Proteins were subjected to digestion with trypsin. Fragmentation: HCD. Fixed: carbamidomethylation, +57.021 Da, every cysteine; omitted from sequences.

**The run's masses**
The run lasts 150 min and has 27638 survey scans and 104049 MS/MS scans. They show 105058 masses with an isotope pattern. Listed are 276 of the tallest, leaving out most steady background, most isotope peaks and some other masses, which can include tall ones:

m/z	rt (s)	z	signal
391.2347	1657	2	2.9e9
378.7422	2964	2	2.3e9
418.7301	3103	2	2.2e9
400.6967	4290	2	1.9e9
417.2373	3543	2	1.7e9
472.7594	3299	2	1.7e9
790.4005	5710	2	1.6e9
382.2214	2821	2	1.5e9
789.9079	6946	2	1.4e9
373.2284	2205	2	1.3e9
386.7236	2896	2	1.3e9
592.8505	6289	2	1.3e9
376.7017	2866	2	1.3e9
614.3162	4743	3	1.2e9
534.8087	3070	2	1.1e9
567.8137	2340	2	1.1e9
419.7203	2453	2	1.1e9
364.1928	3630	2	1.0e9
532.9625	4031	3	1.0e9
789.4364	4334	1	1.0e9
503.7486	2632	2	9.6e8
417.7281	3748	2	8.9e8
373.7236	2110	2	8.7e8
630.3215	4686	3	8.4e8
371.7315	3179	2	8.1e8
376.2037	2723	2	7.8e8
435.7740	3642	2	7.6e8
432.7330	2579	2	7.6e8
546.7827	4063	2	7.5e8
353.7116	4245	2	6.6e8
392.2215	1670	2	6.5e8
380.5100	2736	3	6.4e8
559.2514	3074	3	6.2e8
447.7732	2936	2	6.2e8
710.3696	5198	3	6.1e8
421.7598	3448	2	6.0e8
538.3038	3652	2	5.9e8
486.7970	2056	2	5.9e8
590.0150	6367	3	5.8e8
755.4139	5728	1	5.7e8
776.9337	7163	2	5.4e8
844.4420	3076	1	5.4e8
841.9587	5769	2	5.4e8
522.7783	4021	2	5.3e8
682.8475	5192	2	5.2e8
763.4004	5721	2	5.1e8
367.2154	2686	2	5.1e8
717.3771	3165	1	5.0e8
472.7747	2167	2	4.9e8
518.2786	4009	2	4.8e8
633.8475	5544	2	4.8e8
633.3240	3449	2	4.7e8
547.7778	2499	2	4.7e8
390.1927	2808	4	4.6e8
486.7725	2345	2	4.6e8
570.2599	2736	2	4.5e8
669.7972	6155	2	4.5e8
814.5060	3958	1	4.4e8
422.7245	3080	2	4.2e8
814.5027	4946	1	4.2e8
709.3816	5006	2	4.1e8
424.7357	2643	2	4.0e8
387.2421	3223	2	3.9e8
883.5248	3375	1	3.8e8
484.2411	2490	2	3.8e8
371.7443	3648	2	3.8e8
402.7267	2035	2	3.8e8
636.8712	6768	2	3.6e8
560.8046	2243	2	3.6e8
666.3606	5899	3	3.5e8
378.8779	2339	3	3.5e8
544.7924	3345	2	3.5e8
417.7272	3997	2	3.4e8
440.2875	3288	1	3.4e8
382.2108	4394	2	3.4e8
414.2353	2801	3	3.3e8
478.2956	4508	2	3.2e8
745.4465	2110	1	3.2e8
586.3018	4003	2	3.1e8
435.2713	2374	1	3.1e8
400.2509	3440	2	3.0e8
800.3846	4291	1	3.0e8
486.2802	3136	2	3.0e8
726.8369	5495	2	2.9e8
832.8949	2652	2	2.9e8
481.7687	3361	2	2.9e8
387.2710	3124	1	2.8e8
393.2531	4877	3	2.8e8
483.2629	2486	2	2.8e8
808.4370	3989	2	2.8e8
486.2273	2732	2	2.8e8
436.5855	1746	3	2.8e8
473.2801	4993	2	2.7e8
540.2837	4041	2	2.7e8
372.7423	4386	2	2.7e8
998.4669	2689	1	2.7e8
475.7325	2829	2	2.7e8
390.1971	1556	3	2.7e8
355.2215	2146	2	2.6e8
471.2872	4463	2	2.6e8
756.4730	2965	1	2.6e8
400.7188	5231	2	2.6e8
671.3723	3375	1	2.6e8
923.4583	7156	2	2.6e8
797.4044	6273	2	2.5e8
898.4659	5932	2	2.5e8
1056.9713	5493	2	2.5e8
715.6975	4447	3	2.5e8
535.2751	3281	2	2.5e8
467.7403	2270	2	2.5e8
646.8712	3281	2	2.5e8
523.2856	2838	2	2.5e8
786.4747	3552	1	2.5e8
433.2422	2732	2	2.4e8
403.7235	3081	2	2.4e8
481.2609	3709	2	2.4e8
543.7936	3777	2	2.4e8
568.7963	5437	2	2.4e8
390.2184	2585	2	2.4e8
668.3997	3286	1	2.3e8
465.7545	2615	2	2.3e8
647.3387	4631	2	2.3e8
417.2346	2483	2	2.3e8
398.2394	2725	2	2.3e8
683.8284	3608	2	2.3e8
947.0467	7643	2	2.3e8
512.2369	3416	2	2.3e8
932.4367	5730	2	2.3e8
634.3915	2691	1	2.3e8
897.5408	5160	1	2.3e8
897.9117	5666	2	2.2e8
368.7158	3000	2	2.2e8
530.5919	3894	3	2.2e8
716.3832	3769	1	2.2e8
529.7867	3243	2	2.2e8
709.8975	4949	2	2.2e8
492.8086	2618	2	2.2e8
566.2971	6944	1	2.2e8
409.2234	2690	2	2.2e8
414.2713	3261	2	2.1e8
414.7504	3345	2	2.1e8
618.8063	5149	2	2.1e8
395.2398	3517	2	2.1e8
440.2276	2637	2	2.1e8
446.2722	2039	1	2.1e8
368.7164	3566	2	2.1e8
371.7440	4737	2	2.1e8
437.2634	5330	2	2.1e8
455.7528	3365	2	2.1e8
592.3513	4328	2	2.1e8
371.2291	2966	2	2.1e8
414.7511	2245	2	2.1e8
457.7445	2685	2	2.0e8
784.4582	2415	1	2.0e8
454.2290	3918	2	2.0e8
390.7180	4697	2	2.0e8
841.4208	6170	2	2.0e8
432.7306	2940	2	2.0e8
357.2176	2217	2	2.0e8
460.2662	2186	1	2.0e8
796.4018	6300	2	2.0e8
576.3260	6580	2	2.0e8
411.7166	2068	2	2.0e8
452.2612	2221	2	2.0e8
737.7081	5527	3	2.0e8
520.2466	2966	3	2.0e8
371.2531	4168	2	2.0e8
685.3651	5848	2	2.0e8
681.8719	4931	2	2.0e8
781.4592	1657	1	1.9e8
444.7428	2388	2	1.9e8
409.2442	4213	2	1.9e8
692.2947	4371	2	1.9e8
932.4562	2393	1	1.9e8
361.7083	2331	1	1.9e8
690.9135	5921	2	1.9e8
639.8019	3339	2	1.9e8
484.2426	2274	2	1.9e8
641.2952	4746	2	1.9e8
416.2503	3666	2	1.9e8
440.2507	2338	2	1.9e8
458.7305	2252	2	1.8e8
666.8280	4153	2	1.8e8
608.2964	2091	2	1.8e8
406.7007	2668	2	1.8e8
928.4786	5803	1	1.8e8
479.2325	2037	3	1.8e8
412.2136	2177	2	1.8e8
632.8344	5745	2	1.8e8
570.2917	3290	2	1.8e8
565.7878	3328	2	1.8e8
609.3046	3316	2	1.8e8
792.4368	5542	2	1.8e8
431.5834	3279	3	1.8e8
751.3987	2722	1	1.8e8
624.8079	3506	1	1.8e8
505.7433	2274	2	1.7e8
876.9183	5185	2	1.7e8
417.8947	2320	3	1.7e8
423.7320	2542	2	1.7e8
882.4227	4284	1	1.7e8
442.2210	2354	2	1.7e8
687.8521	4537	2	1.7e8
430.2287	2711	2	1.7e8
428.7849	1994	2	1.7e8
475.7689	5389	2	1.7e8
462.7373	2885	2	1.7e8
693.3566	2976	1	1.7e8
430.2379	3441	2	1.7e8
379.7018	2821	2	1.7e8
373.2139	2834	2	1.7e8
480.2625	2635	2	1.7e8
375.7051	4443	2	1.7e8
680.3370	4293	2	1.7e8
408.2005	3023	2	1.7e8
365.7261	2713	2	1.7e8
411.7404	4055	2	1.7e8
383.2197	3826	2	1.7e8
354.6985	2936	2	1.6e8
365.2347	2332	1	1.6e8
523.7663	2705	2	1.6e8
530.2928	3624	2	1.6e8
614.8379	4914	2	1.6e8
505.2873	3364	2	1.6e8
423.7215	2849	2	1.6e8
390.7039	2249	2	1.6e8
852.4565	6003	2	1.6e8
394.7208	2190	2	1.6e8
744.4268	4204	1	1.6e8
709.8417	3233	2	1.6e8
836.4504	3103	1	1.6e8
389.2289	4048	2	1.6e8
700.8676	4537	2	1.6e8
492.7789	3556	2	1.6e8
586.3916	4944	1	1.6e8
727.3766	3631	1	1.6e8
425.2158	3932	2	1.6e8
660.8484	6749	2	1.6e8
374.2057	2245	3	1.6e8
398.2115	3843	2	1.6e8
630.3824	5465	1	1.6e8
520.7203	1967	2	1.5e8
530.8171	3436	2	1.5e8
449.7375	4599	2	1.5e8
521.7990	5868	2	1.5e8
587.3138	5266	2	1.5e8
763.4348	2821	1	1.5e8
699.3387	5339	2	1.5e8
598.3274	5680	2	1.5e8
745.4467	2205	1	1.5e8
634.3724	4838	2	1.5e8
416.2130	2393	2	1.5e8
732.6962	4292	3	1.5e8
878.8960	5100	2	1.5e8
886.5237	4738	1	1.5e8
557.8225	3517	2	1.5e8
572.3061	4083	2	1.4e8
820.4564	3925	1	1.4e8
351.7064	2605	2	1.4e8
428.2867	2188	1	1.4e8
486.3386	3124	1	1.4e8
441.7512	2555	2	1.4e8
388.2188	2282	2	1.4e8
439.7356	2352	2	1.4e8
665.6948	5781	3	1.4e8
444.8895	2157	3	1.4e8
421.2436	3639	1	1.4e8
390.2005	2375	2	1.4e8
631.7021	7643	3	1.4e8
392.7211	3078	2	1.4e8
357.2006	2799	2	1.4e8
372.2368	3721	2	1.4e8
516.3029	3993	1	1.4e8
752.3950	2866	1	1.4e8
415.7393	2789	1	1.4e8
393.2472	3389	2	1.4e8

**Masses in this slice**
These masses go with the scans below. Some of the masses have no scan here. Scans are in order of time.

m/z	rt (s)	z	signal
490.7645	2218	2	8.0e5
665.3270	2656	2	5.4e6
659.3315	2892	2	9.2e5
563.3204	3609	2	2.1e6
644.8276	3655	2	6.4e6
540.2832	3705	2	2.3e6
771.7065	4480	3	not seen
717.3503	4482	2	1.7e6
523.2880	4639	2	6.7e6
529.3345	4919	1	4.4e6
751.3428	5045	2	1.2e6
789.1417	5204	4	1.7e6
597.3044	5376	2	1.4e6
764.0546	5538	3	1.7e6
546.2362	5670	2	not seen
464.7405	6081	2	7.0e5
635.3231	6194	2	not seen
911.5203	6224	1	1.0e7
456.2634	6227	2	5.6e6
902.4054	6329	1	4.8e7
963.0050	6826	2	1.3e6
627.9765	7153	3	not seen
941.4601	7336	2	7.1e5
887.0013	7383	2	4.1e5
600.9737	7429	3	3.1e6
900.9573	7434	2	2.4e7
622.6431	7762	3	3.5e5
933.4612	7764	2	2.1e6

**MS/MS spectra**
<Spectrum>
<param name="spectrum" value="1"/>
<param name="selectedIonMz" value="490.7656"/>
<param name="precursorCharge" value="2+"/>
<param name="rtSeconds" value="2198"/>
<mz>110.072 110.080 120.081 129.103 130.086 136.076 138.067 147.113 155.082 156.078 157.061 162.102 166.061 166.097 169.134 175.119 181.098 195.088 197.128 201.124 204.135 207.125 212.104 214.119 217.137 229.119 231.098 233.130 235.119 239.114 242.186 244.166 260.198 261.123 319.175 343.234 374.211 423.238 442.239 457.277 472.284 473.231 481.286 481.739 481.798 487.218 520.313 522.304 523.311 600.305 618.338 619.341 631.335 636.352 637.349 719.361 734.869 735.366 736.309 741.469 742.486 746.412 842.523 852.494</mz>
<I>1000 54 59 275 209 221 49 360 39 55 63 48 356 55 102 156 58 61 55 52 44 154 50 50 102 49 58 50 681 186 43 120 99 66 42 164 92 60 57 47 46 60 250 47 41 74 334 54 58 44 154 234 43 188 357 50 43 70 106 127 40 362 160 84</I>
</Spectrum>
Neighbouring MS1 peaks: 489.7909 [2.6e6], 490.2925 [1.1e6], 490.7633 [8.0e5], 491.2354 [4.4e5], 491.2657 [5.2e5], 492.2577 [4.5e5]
Peptide call: unassigned

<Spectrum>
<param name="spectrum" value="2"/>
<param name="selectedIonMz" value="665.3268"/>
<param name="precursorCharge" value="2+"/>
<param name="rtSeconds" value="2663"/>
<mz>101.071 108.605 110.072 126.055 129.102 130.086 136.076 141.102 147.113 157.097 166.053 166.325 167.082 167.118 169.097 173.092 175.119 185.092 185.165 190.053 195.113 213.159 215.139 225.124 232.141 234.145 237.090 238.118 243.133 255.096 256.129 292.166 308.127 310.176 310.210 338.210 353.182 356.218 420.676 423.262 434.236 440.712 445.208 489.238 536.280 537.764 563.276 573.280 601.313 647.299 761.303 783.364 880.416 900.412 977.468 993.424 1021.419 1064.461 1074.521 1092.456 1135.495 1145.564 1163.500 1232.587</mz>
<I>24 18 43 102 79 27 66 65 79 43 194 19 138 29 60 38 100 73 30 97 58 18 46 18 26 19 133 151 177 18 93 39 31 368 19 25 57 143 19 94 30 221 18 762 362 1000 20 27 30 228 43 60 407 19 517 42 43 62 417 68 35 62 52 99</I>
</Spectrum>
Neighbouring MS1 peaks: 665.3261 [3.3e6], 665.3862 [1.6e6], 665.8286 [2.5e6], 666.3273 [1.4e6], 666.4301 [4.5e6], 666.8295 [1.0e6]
Peptide call: PSAPPPGYETASR
Confidence in the match: 0.99
Ions assigned:
ion	m/z
Imm-Y	136.08
int(AP-28)	141.10
a2	157.10
b2-18	167.08
int(PP-28)	167.12
int(AP)	169.10
int(TA)	173.09
y1	175.12
b2	185.09
int(PP)	195.11
b3-18	238.12
b3	256.13
int(PPP)	292.17
b4	353.18
y4	434.24
y8^2+	440.71
y9^2+	489.24
y10^2+	537.76
y5	563.28
y11^2+	573.28
y7	783.36
y8	880.42
y9	977.47
y10	1074.52
y11	1145.56
y12	1232.59

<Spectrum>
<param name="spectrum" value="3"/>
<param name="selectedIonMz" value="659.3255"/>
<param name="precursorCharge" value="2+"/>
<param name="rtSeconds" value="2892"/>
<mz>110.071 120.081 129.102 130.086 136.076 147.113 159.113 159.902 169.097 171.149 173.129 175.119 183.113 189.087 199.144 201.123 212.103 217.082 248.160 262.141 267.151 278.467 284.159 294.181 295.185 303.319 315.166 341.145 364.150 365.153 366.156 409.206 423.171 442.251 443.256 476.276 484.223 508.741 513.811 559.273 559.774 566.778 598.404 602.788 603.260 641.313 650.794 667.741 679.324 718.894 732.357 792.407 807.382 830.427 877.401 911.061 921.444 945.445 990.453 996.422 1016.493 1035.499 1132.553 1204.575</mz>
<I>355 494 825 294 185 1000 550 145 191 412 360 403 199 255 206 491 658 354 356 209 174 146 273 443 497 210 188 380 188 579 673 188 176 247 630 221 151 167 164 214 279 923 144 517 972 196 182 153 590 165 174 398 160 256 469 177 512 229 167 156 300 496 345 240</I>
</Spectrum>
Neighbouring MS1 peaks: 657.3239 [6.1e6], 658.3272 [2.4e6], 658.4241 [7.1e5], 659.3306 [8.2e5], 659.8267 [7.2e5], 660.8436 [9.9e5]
Peptide call: LSTADVKPDEDK
Confidence in the match: 0.90
Ions assigned:
ion	m/z
y1-18	129.10
y1-17	130.09
y1	147.11
a2	173.13
b2-18	183.11
b2	201.12
y2	262.14
b3-18	284.16
y9^2+	508.74
y10^2+	559.27
y10^2+ isotope	559.77
y11^2+	602.79
y5	603.26
y7	830.43
y8	945.45
y9	1016.49
y11	1204.58

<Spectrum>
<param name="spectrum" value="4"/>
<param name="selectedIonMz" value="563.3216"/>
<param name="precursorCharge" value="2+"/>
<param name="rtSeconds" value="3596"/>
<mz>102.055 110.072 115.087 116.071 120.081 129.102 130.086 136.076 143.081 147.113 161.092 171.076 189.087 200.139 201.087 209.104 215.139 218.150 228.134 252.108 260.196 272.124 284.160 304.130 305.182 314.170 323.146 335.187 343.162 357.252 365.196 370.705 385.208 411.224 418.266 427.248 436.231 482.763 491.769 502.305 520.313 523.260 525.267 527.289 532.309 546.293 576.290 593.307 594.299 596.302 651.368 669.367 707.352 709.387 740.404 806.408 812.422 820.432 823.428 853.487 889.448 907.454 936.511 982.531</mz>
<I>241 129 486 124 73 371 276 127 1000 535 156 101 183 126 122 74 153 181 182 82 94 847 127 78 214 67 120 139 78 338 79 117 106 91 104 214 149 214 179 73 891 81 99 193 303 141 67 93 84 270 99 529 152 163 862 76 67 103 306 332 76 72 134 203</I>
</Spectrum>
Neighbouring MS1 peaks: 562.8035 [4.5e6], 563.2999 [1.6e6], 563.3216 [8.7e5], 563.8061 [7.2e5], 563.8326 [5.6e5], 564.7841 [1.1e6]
Peptide call: no peptide assigned

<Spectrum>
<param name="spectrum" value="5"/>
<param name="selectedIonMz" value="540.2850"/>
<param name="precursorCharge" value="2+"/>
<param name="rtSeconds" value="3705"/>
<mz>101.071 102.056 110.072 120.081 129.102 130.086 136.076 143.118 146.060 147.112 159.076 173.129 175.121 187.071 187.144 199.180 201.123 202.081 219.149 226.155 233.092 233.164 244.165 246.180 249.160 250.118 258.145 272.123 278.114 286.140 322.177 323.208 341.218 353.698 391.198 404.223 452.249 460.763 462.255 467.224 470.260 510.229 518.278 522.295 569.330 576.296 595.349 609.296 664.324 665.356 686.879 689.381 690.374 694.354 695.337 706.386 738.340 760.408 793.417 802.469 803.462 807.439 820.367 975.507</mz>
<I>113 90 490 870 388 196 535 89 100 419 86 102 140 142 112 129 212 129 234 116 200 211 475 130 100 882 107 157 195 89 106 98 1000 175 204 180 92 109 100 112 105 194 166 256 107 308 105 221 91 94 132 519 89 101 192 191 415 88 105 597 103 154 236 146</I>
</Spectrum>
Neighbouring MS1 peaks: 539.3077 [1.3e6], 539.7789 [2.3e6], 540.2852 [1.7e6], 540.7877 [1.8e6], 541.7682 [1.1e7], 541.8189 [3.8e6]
Peptide call: NYLINSEVK
Confidence in the match: 0.85
Ions assigned:
ion	m/z
Imm-E	102.06
y1-18	129.10
y1-17	130.09
Imm-Y	136.08
y1	147.11
y2	246.18
a2	250.12
b2	278.11
int(LIN)	341.22
b3	391.20
y4	462.26
y5	576.30
y6	689.38
y7	802.47

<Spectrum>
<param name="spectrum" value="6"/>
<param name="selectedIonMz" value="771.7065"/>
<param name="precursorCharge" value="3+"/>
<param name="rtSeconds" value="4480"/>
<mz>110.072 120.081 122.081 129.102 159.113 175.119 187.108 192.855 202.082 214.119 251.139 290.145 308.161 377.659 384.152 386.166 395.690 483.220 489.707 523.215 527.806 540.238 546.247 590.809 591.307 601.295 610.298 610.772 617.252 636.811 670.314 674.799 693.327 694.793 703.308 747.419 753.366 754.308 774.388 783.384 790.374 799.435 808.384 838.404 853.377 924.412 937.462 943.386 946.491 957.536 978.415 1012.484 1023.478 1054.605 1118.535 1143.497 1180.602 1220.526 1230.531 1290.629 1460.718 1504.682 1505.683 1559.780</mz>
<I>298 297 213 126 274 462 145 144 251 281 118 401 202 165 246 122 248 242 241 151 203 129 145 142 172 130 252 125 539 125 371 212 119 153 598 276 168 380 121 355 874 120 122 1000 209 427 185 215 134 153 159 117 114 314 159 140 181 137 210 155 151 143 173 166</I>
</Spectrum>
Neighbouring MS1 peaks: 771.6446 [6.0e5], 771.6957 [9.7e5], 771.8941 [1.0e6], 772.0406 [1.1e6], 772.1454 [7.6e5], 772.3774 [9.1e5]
Peptide call: TTRPETIFGDTAVAVHPDDDR
Confidence in the match: 0.99
Ions assigned:
ion	m/z
Imm-H	110.07
Imm-F	120.08
y1	175.12
y2	290.15
y6^2+	377.66
b11-18^2+	601.30
b11^2+	610.30
y5	617.25
b12-18^2+	636.81
y6	754.31
b7	799.44
y7	853.38
y8	924.41
b8	946.49
b19^2+	1012.48
y9	1023.48
b10	1118.54
b12	1290.63
b14	1460.72
b15	1559.78

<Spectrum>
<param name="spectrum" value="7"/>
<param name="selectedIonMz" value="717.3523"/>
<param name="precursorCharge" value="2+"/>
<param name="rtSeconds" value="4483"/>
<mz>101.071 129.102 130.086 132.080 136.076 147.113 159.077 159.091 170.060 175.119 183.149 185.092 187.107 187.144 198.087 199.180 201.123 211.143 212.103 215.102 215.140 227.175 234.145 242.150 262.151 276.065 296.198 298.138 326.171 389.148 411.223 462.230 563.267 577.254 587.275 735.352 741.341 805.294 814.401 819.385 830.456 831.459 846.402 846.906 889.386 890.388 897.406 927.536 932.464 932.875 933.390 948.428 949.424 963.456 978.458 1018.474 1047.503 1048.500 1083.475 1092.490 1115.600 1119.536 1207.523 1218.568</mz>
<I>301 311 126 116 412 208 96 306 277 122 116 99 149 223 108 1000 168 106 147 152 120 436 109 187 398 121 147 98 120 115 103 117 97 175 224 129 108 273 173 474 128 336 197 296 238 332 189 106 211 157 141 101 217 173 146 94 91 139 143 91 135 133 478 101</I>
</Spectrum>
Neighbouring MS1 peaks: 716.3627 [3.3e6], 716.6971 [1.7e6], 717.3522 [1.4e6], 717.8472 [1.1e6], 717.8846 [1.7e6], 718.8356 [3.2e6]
Peptide call: IIDCIELDNNSK
Confidence in the match: 0.99
Ions assigned:
ion	m/z
y1-18	129.10
y1-17	130.09
y1	147.11
a2	199.18
b2	227.18
y2	234.15
int(IDC)	389.15
y4	462.23
y5	577.25
y7	819.39
y8	932.46
y9	1092.49
y10	1207.52

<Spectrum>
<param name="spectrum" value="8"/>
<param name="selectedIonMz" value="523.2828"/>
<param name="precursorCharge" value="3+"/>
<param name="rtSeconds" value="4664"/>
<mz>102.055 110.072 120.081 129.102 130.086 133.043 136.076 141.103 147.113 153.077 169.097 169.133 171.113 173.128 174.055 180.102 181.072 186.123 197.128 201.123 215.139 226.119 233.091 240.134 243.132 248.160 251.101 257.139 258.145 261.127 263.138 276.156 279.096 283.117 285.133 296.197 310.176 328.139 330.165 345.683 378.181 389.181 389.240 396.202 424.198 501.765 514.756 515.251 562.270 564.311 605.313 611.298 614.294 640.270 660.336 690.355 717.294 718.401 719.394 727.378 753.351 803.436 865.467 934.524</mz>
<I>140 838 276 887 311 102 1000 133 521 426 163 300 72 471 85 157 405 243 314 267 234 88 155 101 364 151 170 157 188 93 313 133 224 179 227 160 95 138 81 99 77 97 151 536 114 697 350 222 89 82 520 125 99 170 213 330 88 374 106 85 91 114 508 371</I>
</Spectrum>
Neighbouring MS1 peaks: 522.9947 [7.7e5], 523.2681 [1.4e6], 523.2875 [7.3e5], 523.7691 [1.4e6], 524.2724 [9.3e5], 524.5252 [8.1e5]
Peptide call: YDLGGKPLLYAETK
Confidence in the match: 0.90
Ions assigned:
ion	m/z
Imm-E	102.06
y1-18	129.10
y1-17	130.09
Imm-Y	136.08
y1	147.11
y3-18^2+	180.10
y2	248.16
a2	251.10
b2	279.10
y5	611.30
y8	934.52

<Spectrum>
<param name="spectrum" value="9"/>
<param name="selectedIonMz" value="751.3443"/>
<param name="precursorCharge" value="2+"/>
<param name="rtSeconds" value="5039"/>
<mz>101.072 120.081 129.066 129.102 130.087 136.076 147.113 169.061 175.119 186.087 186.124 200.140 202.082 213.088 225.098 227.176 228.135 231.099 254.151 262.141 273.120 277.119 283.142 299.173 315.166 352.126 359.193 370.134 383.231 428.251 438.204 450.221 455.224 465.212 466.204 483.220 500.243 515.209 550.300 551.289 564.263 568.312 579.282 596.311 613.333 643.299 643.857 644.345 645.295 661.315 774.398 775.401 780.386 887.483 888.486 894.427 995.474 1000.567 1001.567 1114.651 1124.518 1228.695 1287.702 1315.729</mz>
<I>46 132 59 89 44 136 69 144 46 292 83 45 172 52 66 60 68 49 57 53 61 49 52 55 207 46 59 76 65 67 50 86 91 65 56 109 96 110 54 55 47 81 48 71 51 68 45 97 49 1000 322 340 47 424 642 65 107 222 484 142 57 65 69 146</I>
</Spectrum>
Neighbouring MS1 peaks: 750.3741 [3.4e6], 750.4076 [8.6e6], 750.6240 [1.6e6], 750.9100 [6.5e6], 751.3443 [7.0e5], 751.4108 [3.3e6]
Peptide call: ETFETNTEFLDR
Confidence in the match: 0.90
Ions assigned:
ion	m/z
Imm-F	120.08
y1	175.12
b2-18	213.09
b2	231.10
y2-17	273.12
y4	550.30
y6	780.39
y7	894.43
y8	995.47
y9	1124.52
Probably co-isolated: GQSNLILLPNSTDK, charge 2, m/z 750.41; its peaks: y1 147.11, b2 186.09, y2 262.14, y4 450.22, b5 500.24, y5 564.26, b6 613.33, y6 661.32, y7 774.40, y8 887.48, y9 1000.57

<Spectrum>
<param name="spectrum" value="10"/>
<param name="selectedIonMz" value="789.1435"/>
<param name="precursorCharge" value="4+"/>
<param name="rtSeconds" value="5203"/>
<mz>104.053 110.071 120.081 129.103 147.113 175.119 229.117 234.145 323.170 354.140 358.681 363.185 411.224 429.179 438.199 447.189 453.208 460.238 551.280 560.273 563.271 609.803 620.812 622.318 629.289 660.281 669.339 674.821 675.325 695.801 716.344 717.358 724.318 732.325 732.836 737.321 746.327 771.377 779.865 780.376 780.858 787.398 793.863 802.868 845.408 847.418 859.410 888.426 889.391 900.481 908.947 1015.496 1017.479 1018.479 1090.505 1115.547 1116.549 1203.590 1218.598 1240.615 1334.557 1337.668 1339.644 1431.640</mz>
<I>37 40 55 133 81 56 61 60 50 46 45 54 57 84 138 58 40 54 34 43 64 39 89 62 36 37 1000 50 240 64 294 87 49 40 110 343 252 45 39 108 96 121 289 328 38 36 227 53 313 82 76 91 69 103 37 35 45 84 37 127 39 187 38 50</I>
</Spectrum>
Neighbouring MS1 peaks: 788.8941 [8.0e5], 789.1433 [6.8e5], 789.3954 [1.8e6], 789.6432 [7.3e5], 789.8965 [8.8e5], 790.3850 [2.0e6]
Peptide call: SEHVENAGVHSGDATLIVPPQDLAPETVDR
Confidence in the match: 0.90
Ions assigned:
ion	m/z
Imm-H	110.07
y1	175.12
int(VE)	229.12
int(PPQ)	323.17
b3	354.14
y6^2+	358.68
int(LAPE)	411.22
int(PPQD)	438.20
b4	453.21
int(PPQDL)	551.28
y11^2+	620.81
int(PPQDLA)	622.32
b13^2+	660.28
y12^2+	669.34
b14^2+	695.80
b15-18^2+	737.32
b15^2+	746.33
y7	787.40
b16-18^2+	793.86
b16^2+	802.87
b17^2+	859.41
y8	900.48
b18^2+	908.95
y9	1015.50
y11	1240.62
y12	1337.67

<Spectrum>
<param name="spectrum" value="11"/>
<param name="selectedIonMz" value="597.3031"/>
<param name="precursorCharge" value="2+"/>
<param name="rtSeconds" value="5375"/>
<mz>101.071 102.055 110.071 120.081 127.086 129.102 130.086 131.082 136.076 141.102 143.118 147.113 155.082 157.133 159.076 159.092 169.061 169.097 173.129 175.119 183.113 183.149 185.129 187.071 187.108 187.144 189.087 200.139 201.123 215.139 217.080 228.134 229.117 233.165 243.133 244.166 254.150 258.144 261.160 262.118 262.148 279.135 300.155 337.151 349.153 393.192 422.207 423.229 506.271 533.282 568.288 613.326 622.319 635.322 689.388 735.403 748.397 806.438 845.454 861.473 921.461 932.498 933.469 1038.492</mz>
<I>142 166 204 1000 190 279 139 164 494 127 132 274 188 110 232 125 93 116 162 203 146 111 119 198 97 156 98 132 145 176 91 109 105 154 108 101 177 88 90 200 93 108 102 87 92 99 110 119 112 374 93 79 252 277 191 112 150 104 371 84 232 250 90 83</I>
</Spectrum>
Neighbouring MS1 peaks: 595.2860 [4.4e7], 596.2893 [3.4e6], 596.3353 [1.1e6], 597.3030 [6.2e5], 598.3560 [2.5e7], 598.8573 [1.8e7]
Peptide call: FNSPIEISMR
Confidence in the match: 0.99
Ions assigned:
ion	m/z
Imm-E	102.06
Imm-F	120.08
y1	175.12
b2	262.12
b3	349.15
y3	393.19
y7^2+	423.23
y4	506.27
y5	635.32
y6	748.40
y7	845.45
y8	932.50

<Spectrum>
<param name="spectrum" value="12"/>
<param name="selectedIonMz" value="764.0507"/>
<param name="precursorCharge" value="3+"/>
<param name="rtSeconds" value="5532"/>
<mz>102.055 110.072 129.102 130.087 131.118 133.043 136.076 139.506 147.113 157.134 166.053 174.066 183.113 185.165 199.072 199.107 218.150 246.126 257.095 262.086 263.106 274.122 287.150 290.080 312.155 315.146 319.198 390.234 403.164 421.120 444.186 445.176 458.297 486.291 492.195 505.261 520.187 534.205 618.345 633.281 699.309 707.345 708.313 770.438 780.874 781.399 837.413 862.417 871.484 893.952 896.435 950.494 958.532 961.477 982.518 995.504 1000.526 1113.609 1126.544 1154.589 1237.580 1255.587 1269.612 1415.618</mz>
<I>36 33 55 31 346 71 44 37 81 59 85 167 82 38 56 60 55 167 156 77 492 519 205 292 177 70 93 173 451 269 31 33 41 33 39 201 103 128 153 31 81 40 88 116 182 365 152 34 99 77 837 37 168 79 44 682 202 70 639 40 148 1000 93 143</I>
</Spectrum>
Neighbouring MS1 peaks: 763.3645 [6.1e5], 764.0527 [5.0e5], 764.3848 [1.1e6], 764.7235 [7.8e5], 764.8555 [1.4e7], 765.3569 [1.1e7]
Peptide call: HNRPEVEVPNTSAELLLQPM[Oxidation]
Confidence in the match: 0.75
Ions assigned:
ion	m/z
Imm-E	102.06
Imm-H	110.07
y1	166.05
y2-64	199.11
y2	263.11
b4	505.26
b13-18^2+	707.35
b14^2+	780.87
b15^2+	837.41
b7	862.42
b16^2+	893.95
b17^2+	950.49
b8	961.48

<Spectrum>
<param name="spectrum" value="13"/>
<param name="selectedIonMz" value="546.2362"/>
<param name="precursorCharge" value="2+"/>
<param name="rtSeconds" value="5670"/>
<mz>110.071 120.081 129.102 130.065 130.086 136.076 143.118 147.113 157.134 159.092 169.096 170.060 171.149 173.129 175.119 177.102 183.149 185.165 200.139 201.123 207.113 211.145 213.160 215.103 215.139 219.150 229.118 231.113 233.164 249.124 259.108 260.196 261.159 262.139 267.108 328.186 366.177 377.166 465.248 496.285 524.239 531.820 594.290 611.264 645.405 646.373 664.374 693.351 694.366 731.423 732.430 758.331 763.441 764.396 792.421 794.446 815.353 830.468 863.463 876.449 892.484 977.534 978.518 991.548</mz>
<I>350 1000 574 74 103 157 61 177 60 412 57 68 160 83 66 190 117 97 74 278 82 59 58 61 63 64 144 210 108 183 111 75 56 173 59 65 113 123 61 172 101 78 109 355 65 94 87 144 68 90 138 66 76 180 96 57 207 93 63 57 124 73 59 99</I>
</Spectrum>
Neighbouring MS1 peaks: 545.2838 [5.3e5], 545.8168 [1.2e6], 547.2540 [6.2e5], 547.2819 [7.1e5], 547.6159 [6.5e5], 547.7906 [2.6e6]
Peptide call: EFGFSFDDK
Confidence in the match: 0.99
Ions assigned:
ion	m/z
Imm-F	120.08
y1-18	129.10
y1-17	130.09
y1	147.11
a2	249.12
b2-18	259.11
y2	262.14
y3	377.17
y4	524.24
y5	611.26
y6	758.33
y7	815.35

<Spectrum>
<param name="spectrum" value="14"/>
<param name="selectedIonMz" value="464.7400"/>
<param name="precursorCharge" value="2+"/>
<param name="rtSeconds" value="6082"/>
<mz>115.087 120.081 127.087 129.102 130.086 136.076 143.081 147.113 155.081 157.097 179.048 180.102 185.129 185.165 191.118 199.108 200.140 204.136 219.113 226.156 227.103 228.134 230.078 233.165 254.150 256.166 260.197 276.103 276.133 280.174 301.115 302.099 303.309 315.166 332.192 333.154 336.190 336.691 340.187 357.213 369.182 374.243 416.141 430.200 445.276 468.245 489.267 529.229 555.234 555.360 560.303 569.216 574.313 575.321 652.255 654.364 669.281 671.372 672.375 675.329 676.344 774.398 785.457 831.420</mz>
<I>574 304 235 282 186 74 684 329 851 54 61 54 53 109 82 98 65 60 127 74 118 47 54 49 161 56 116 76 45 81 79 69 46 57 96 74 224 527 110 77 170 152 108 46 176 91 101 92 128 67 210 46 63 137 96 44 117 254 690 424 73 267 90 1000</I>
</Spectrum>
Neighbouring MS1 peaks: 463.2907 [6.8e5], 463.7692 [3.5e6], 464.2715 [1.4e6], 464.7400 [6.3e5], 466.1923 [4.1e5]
Peptide call: PGVDADNIK
Confidence in the match: 0.99
Ions assigned:
ion	m/z
a2	127.09
y1-18	129.10
y1-17	130.09
y1	147.11
b2	155.08
int(GV)	157.10
int(NI-28)	200.14
a3	226.16
int(NI)	228.13
int(DN)	230.08
b3	254.15
y2	260.20
int(ADN)	301.12
int(DAD)	302.10
y3-17	357.21
b4	369.18
y3	374.24
int(DADN)	416.14
y4	489.27
b6	555.23
y5	560.30
b7-17	652.26
b7	669.28
y6	675.33
y7	774.40
y8	831.42

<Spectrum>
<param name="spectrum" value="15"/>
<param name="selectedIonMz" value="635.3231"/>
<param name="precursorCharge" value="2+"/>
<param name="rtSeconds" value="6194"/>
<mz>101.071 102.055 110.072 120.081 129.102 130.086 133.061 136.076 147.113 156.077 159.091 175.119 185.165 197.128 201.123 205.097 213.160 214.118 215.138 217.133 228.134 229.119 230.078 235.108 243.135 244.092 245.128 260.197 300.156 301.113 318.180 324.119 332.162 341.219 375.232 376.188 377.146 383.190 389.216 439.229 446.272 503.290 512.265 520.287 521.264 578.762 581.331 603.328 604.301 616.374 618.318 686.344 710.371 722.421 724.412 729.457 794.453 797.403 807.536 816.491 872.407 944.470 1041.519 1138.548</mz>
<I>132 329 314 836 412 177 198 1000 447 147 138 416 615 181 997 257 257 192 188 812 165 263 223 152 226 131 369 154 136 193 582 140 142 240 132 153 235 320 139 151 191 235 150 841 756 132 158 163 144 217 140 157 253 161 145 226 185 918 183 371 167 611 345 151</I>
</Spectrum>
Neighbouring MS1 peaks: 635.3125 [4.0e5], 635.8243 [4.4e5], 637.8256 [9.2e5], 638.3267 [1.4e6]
Peptide call: DIPFSESFTVK
Confidence in the match: 0.99
Ions assigned:
ion	m/z
Imm-E	102.06
Imm-F	120.08
y1-18	129.10
y1-17	130.09
y1	147.11
a2	201.12
b2	229.12
int(PFS)	332.16
y9-18^2+	512.27
y9^2+	521.26
y5	581.33
y6	710.37
y7	797.40
y8	944.47
y9	1041.52

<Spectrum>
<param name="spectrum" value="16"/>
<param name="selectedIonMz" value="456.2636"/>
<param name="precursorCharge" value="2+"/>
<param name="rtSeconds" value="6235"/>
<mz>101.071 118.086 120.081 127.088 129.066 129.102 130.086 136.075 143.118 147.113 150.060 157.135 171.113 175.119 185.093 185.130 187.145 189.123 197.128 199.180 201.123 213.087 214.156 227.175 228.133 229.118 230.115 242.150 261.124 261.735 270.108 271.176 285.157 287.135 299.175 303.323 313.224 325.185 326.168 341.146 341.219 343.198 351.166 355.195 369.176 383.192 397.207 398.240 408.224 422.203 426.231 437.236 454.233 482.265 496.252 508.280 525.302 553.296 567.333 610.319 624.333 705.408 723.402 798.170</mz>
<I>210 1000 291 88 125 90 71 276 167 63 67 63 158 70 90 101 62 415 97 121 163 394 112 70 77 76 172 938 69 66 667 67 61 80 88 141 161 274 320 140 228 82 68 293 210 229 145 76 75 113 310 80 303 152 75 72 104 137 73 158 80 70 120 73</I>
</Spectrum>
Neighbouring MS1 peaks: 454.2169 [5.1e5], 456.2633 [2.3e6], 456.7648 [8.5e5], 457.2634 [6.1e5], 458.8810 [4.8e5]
Peptide call: GAIVGPDLAV
Confidence in the match: 0.99
Ions assigned:
ion	m/z
a2	101.07
y1	118.09
b2	129.07
y2-18	171.11
y2	189.12
a3	214.16
b3	242.15
int(GPD)	270.11
a4	313.22
int(PDL)	326.17
b4	341.22
int(VGPD)	369.18
int(GPDL)	383.19
int(PDLA)	397.21
b5	398.24
y6-18	553.30
b7	610.32
b8	723.40

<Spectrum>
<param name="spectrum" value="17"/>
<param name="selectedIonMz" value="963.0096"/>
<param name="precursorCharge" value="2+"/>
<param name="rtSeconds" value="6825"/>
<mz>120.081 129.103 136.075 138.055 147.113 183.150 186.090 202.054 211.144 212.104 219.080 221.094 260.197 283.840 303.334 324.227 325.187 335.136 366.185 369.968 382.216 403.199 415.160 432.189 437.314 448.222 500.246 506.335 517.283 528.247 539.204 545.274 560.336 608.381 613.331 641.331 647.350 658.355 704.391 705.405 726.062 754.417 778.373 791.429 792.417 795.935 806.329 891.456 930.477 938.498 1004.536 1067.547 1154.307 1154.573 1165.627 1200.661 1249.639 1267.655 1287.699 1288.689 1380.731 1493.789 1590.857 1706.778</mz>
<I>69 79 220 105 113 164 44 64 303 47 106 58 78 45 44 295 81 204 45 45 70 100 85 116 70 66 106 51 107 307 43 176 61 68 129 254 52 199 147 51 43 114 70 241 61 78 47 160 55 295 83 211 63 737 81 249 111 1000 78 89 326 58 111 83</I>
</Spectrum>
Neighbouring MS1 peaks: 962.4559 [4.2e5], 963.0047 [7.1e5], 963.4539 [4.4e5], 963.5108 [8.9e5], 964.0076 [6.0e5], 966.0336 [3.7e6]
Peptide call: YGNPLILSEFSGSSNVLK
Confidence in the match: 0.99
Ions assigned:
ion	m/z
Imm-F	120.08
y1-18	129.10
Imm-Y	136.08
y1	147.11
int(PL-28)	183.15
int(PL)	211.14
int(NP)	212.10
b2	221.09
y2	260.20
int(PLI)	324.23
int(NPL)	325.19
b3	335.14
b4-17	415.16
b4	432.19
int(PLIL)	437.31
b5-17	528.25
b5	545.27
y5	560.34
b6-17	641.33
b6	658.36
y7	704.39
b7-17	754.42
y8	791.43
y15^2+	795.94
y9	938.50
y10	1067.55
y11	1154.57
y12-18	1249.64
y12	1267.66
y13	1380.73
y15	1590.86

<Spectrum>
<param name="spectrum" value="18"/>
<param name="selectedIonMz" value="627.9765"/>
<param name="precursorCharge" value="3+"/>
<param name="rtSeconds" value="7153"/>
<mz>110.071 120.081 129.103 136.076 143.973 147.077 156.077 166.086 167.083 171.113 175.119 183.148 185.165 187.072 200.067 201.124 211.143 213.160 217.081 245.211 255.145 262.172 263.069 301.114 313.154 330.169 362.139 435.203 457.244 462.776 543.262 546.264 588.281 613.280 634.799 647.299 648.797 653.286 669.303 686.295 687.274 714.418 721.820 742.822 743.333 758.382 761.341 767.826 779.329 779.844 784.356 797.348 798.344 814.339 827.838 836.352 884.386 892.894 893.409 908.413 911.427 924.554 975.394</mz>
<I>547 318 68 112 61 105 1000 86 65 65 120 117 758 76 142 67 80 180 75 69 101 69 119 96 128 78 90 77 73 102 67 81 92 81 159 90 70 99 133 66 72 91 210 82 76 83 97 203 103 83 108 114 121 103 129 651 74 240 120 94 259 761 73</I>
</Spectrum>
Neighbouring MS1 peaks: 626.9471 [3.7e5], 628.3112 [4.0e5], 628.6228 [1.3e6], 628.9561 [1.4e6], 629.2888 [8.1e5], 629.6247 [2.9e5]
Peptide call: DM[Oxidation]VLATNPLLESFGCAK
Confidence in the match: 0.99
Ions assigned:
ion	m/z
Imm-F	120.08
y1-18	129.10
y2-17	201.12
b2	263.07
b3	362.14
y4	435.20
b5	546.26
b6	647.30
y6	669.30
b7-18	743.33
b7	761.34
y7	798.34
y8-18	893.41
y8	911.43

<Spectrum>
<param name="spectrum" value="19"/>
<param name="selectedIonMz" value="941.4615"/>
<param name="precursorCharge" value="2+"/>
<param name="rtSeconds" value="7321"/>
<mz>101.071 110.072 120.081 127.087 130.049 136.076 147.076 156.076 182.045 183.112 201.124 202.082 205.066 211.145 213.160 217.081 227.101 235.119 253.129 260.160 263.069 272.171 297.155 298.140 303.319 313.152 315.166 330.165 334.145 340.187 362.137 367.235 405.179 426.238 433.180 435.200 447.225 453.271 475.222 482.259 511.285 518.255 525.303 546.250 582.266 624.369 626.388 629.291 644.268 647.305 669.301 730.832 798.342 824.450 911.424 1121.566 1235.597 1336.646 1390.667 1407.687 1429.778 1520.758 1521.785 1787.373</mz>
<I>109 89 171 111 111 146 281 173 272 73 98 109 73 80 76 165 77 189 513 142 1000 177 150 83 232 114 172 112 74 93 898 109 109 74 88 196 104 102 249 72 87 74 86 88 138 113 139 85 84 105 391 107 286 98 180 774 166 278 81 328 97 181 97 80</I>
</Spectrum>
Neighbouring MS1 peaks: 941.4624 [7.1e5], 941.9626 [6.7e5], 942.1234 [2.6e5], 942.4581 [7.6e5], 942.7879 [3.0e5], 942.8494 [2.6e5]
Same neutral mass as scan 18, in a different charge state, but 3 min later. Shared peaks include that scan's b2, b3, b5, b6, y4, y6, y7 and y8.
Peptide call: DM[Oxidation]VLATNPLLESFGCAK
Confidence in the match: 0.99
Ions assigned:
ion	m/z
Imm-F	120.08
y2-17	201.12
int(VL)	213.16
int(ES)	217.08
b2	263.07
b3-64	298.14
int(LES)	330.17
a3	334.15
b3	362.14
y4	435.20
a4	447.23
int(PLLE)	453.27
b4	475.22
b5-64	482.26
b5	546.25
y5	582.27
b6-18	629.29
b6	647.31
y6	669.30
y7	798.34
y8	911.42
y10	1121.57
y11	1235.60
y12	1336.65
y13-17	1390.67
y13	1407.69
y14	1520.76

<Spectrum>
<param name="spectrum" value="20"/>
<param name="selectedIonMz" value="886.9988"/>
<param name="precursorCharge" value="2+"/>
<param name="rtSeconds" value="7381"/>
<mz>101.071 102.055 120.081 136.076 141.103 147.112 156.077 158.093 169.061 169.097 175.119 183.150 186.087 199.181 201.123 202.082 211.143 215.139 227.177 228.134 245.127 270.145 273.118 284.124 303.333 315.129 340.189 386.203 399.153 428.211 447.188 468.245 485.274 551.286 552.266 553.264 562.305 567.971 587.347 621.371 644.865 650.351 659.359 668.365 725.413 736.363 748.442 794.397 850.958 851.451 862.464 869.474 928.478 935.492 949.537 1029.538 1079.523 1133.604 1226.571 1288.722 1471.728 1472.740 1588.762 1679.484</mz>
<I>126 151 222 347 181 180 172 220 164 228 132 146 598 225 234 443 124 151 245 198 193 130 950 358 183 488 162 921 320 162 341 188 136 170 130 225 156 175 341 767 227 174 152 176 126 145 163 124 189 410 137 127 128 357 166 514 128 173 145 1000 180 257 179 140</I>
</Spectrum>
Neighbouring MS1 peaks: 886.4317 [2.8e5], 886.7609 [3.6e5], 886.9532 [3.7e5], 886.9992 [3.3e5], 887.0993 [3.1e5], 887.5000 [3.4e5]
Peptide call: NSALVPLEQTVPALLAH
Confidence in the match: 0.80
Ions assigned:
ion	m/z
Imm-Q	101.07
Imm-E	102.06
y1	156.08
b2	202.08
a3	245.13
b3	273.12
int(PLE)	340.19
b4	386.20
b5-17	468.25
b5	485.27
y6	621.37
y12^2+	644.87
b9-17	935.49
y9	949.54
y12	1288.72

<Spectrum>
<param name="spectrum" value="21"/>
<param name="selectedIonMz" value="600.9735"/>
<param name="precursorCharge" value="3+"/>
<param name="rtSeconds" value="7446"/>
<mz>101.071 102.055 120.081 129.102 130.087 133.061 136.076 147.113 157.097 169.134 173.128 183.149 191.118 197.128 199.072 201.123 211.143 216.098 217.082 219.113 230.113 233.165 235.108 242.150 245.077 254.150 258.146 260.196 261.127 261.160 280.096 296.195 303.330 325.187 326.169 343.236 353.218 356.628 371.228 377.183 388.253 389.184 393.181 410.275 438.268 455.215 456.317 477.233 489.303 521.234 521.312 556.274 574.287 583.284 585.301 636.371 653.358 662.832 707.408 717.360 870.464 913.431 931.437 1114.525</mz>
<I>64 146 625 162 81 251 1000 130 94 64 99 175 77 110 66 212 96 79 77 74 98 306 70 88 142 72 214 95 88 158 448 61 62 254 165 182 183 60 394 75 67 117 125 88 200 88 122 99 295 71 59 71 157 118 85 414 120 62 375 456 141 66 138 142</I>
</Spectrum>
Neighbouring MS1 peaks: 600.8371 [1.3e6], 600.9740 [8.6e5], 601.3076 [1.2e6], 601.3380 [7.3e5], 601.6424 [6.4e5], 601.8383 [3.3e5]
Peptide call: FLTDPIDEYAFTQLK
Confidence in the match: 0.99
Ions assigned:
ion	m/z
Imm-Q	101.07
Imm-E	102.06
Imm-F	120.08
y1-18	129.10
y1-17	130.09
Imm-Y	136.08
y1	147.11
int(PI-28)	183.15
int(AF-28)	191.12
int(TD-18)	199.07
int(PI)	211.14
int(TD)	217.08
int(AF)	219.11
int(TQ)	230.11
a2	233.17
int(YA)	235.11
int(QL)	242.15
int(DE)	245.08
y2	260.20
b2	261.16
int(DPI)	326.17
y3-17	371.23
int(FTQ)	377.18
y3	388.25
int(PIDE)	455.22
b4	477.23
y4	489.30
b5-18	556.27
b5	574.29
y5	636.37
y11^2+	662.83
y6	707.41
y7	870.46
b8-18	913.43
b8	931.44
y9	1114.53

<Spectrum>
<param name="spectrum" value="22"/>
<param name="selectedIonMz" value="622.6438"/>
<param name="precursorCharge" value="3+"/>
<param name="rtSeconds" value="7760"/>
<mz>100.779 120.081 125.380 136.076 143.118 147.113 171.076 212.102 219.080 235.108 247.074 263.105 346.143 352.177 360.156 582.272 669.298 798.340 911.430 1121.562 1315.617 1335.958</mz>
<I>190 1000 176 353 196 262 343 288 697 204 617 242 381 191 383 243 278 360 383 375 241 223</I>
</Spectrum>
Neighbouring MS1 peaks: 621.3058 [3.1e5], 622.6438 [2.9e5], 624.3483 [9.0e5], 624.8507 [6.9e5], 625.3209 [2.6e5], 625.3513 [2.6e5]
Relative to scan 18, this peptide measures about 16.00 Da lighter. The peaks in common include scan 18's y6, y7 and y8. Shifted by that mass: that scan's b2 to 247.07, b3 to 346.14.
Peptide call: DMVLATNPLLESFGCAK
Confidence in the match: 0.99
Ions assigned:
ion	m/z
Imm-F	120.08
y1	147.11
int(NP)	212.10
a2	219.08
int(SF)	235.11
b2	247.07
b3	346.14
y5	582.27
y6	669.30
y7	798.34
y8	911.43
y10	1121.56

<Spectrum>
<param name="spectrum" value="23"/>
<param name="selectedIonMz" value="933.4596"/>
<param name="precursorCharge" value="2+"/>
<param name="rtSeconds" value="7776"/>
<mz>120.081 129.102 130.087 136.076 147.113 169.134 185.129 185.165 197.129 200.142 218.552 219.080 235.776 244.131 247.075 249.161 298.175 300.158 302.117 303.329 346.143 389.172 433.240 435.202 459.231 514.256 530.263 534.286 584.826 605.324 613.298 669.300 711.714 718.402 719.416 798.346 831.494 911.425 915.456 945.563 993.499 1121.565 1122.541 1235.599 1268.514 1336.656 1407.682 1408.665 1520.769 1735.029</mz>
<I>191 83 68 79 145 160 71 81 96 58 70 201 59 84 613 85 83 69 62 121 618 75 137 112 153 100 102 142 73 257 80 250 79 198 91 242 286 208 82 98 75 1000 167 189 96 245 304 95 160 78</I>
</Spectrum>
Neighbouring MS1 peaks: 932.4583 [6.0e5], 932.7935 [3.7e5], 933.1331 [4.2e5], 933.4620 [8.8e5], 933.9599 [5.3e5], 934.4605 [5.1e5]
Same neutral mass as scan 22, at another charge and at about the same time. Recurring here: scan 22's b2, b3, y1, y6, y7, y8 and y10.
Peptide call: DMVLATNPLLESFGCAK
Confidence in the match: 0.99
Ions assigned:
ion	m/z
Imm-F	120.08
y1-18	129.10
y1-17	130.09
y1	147.11
int(LA)	185.13
a2	219.08
b2	247.08
b3	346.14
y4	435.20
b4	459.23
b5	530.26
b6-18	613.30
y6	669.30
y7	798.35
y8	911.43
y10	1121.57
y11	1235.60
y12	1336.66
y13	1407.68
y14	1520.77

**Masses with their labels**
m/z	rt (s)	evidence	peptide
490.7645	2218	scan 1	unknown
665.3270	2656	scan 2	PSAPPPGYETASR
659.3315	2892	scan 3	LSTADVKPDEDK
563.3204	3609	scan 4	unknown
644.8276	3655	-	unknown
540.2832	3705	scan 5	NYLINSEVK
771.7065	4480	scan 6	TTRPETIFGDTAVAVHPDDDR
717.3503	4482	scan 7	IIDCIELDNNSK
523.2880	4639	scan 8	YDLGGKPLLYAETK
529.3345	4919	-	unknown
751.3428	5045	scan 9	ETFETNTEFLDR
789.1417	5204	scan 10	SEHVENAGVHSGDATLIVPPQDLAPETVDR
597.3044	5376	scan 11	FNSPIEISMR
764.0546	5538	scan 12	HNRPEVEVPNTSAELLLQPM[Oxidation] (uncertain)
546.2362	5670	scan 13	EFGFSFDDK
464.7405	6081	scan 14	PGVDADNIK
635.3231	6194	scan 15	DIPFSESFTVK
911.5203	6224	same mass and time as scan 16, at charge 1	GAIVGPDLAV
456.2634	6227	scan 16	GAIVGPDLAV
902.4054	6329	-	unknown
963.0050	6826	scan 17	YGNPLILSEFSGSSNVLK
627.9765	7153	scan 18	DM[Oxidation]VLATNPLLESFGCAK
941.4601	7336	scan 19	DM[Oxidation]VLATNPLLESFGCAK
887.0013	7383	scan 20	NSALVPLEQTVPALLAH (uncertain)
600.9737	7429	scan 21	FLTDPIDEYAFTQLK
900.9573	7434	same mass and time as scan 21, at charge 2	FLTDPIDEYAFTQLK
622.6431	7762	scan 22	DMVLATNPLLESFGCAK
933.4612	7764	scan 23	DMVLATNPLLESFGCAK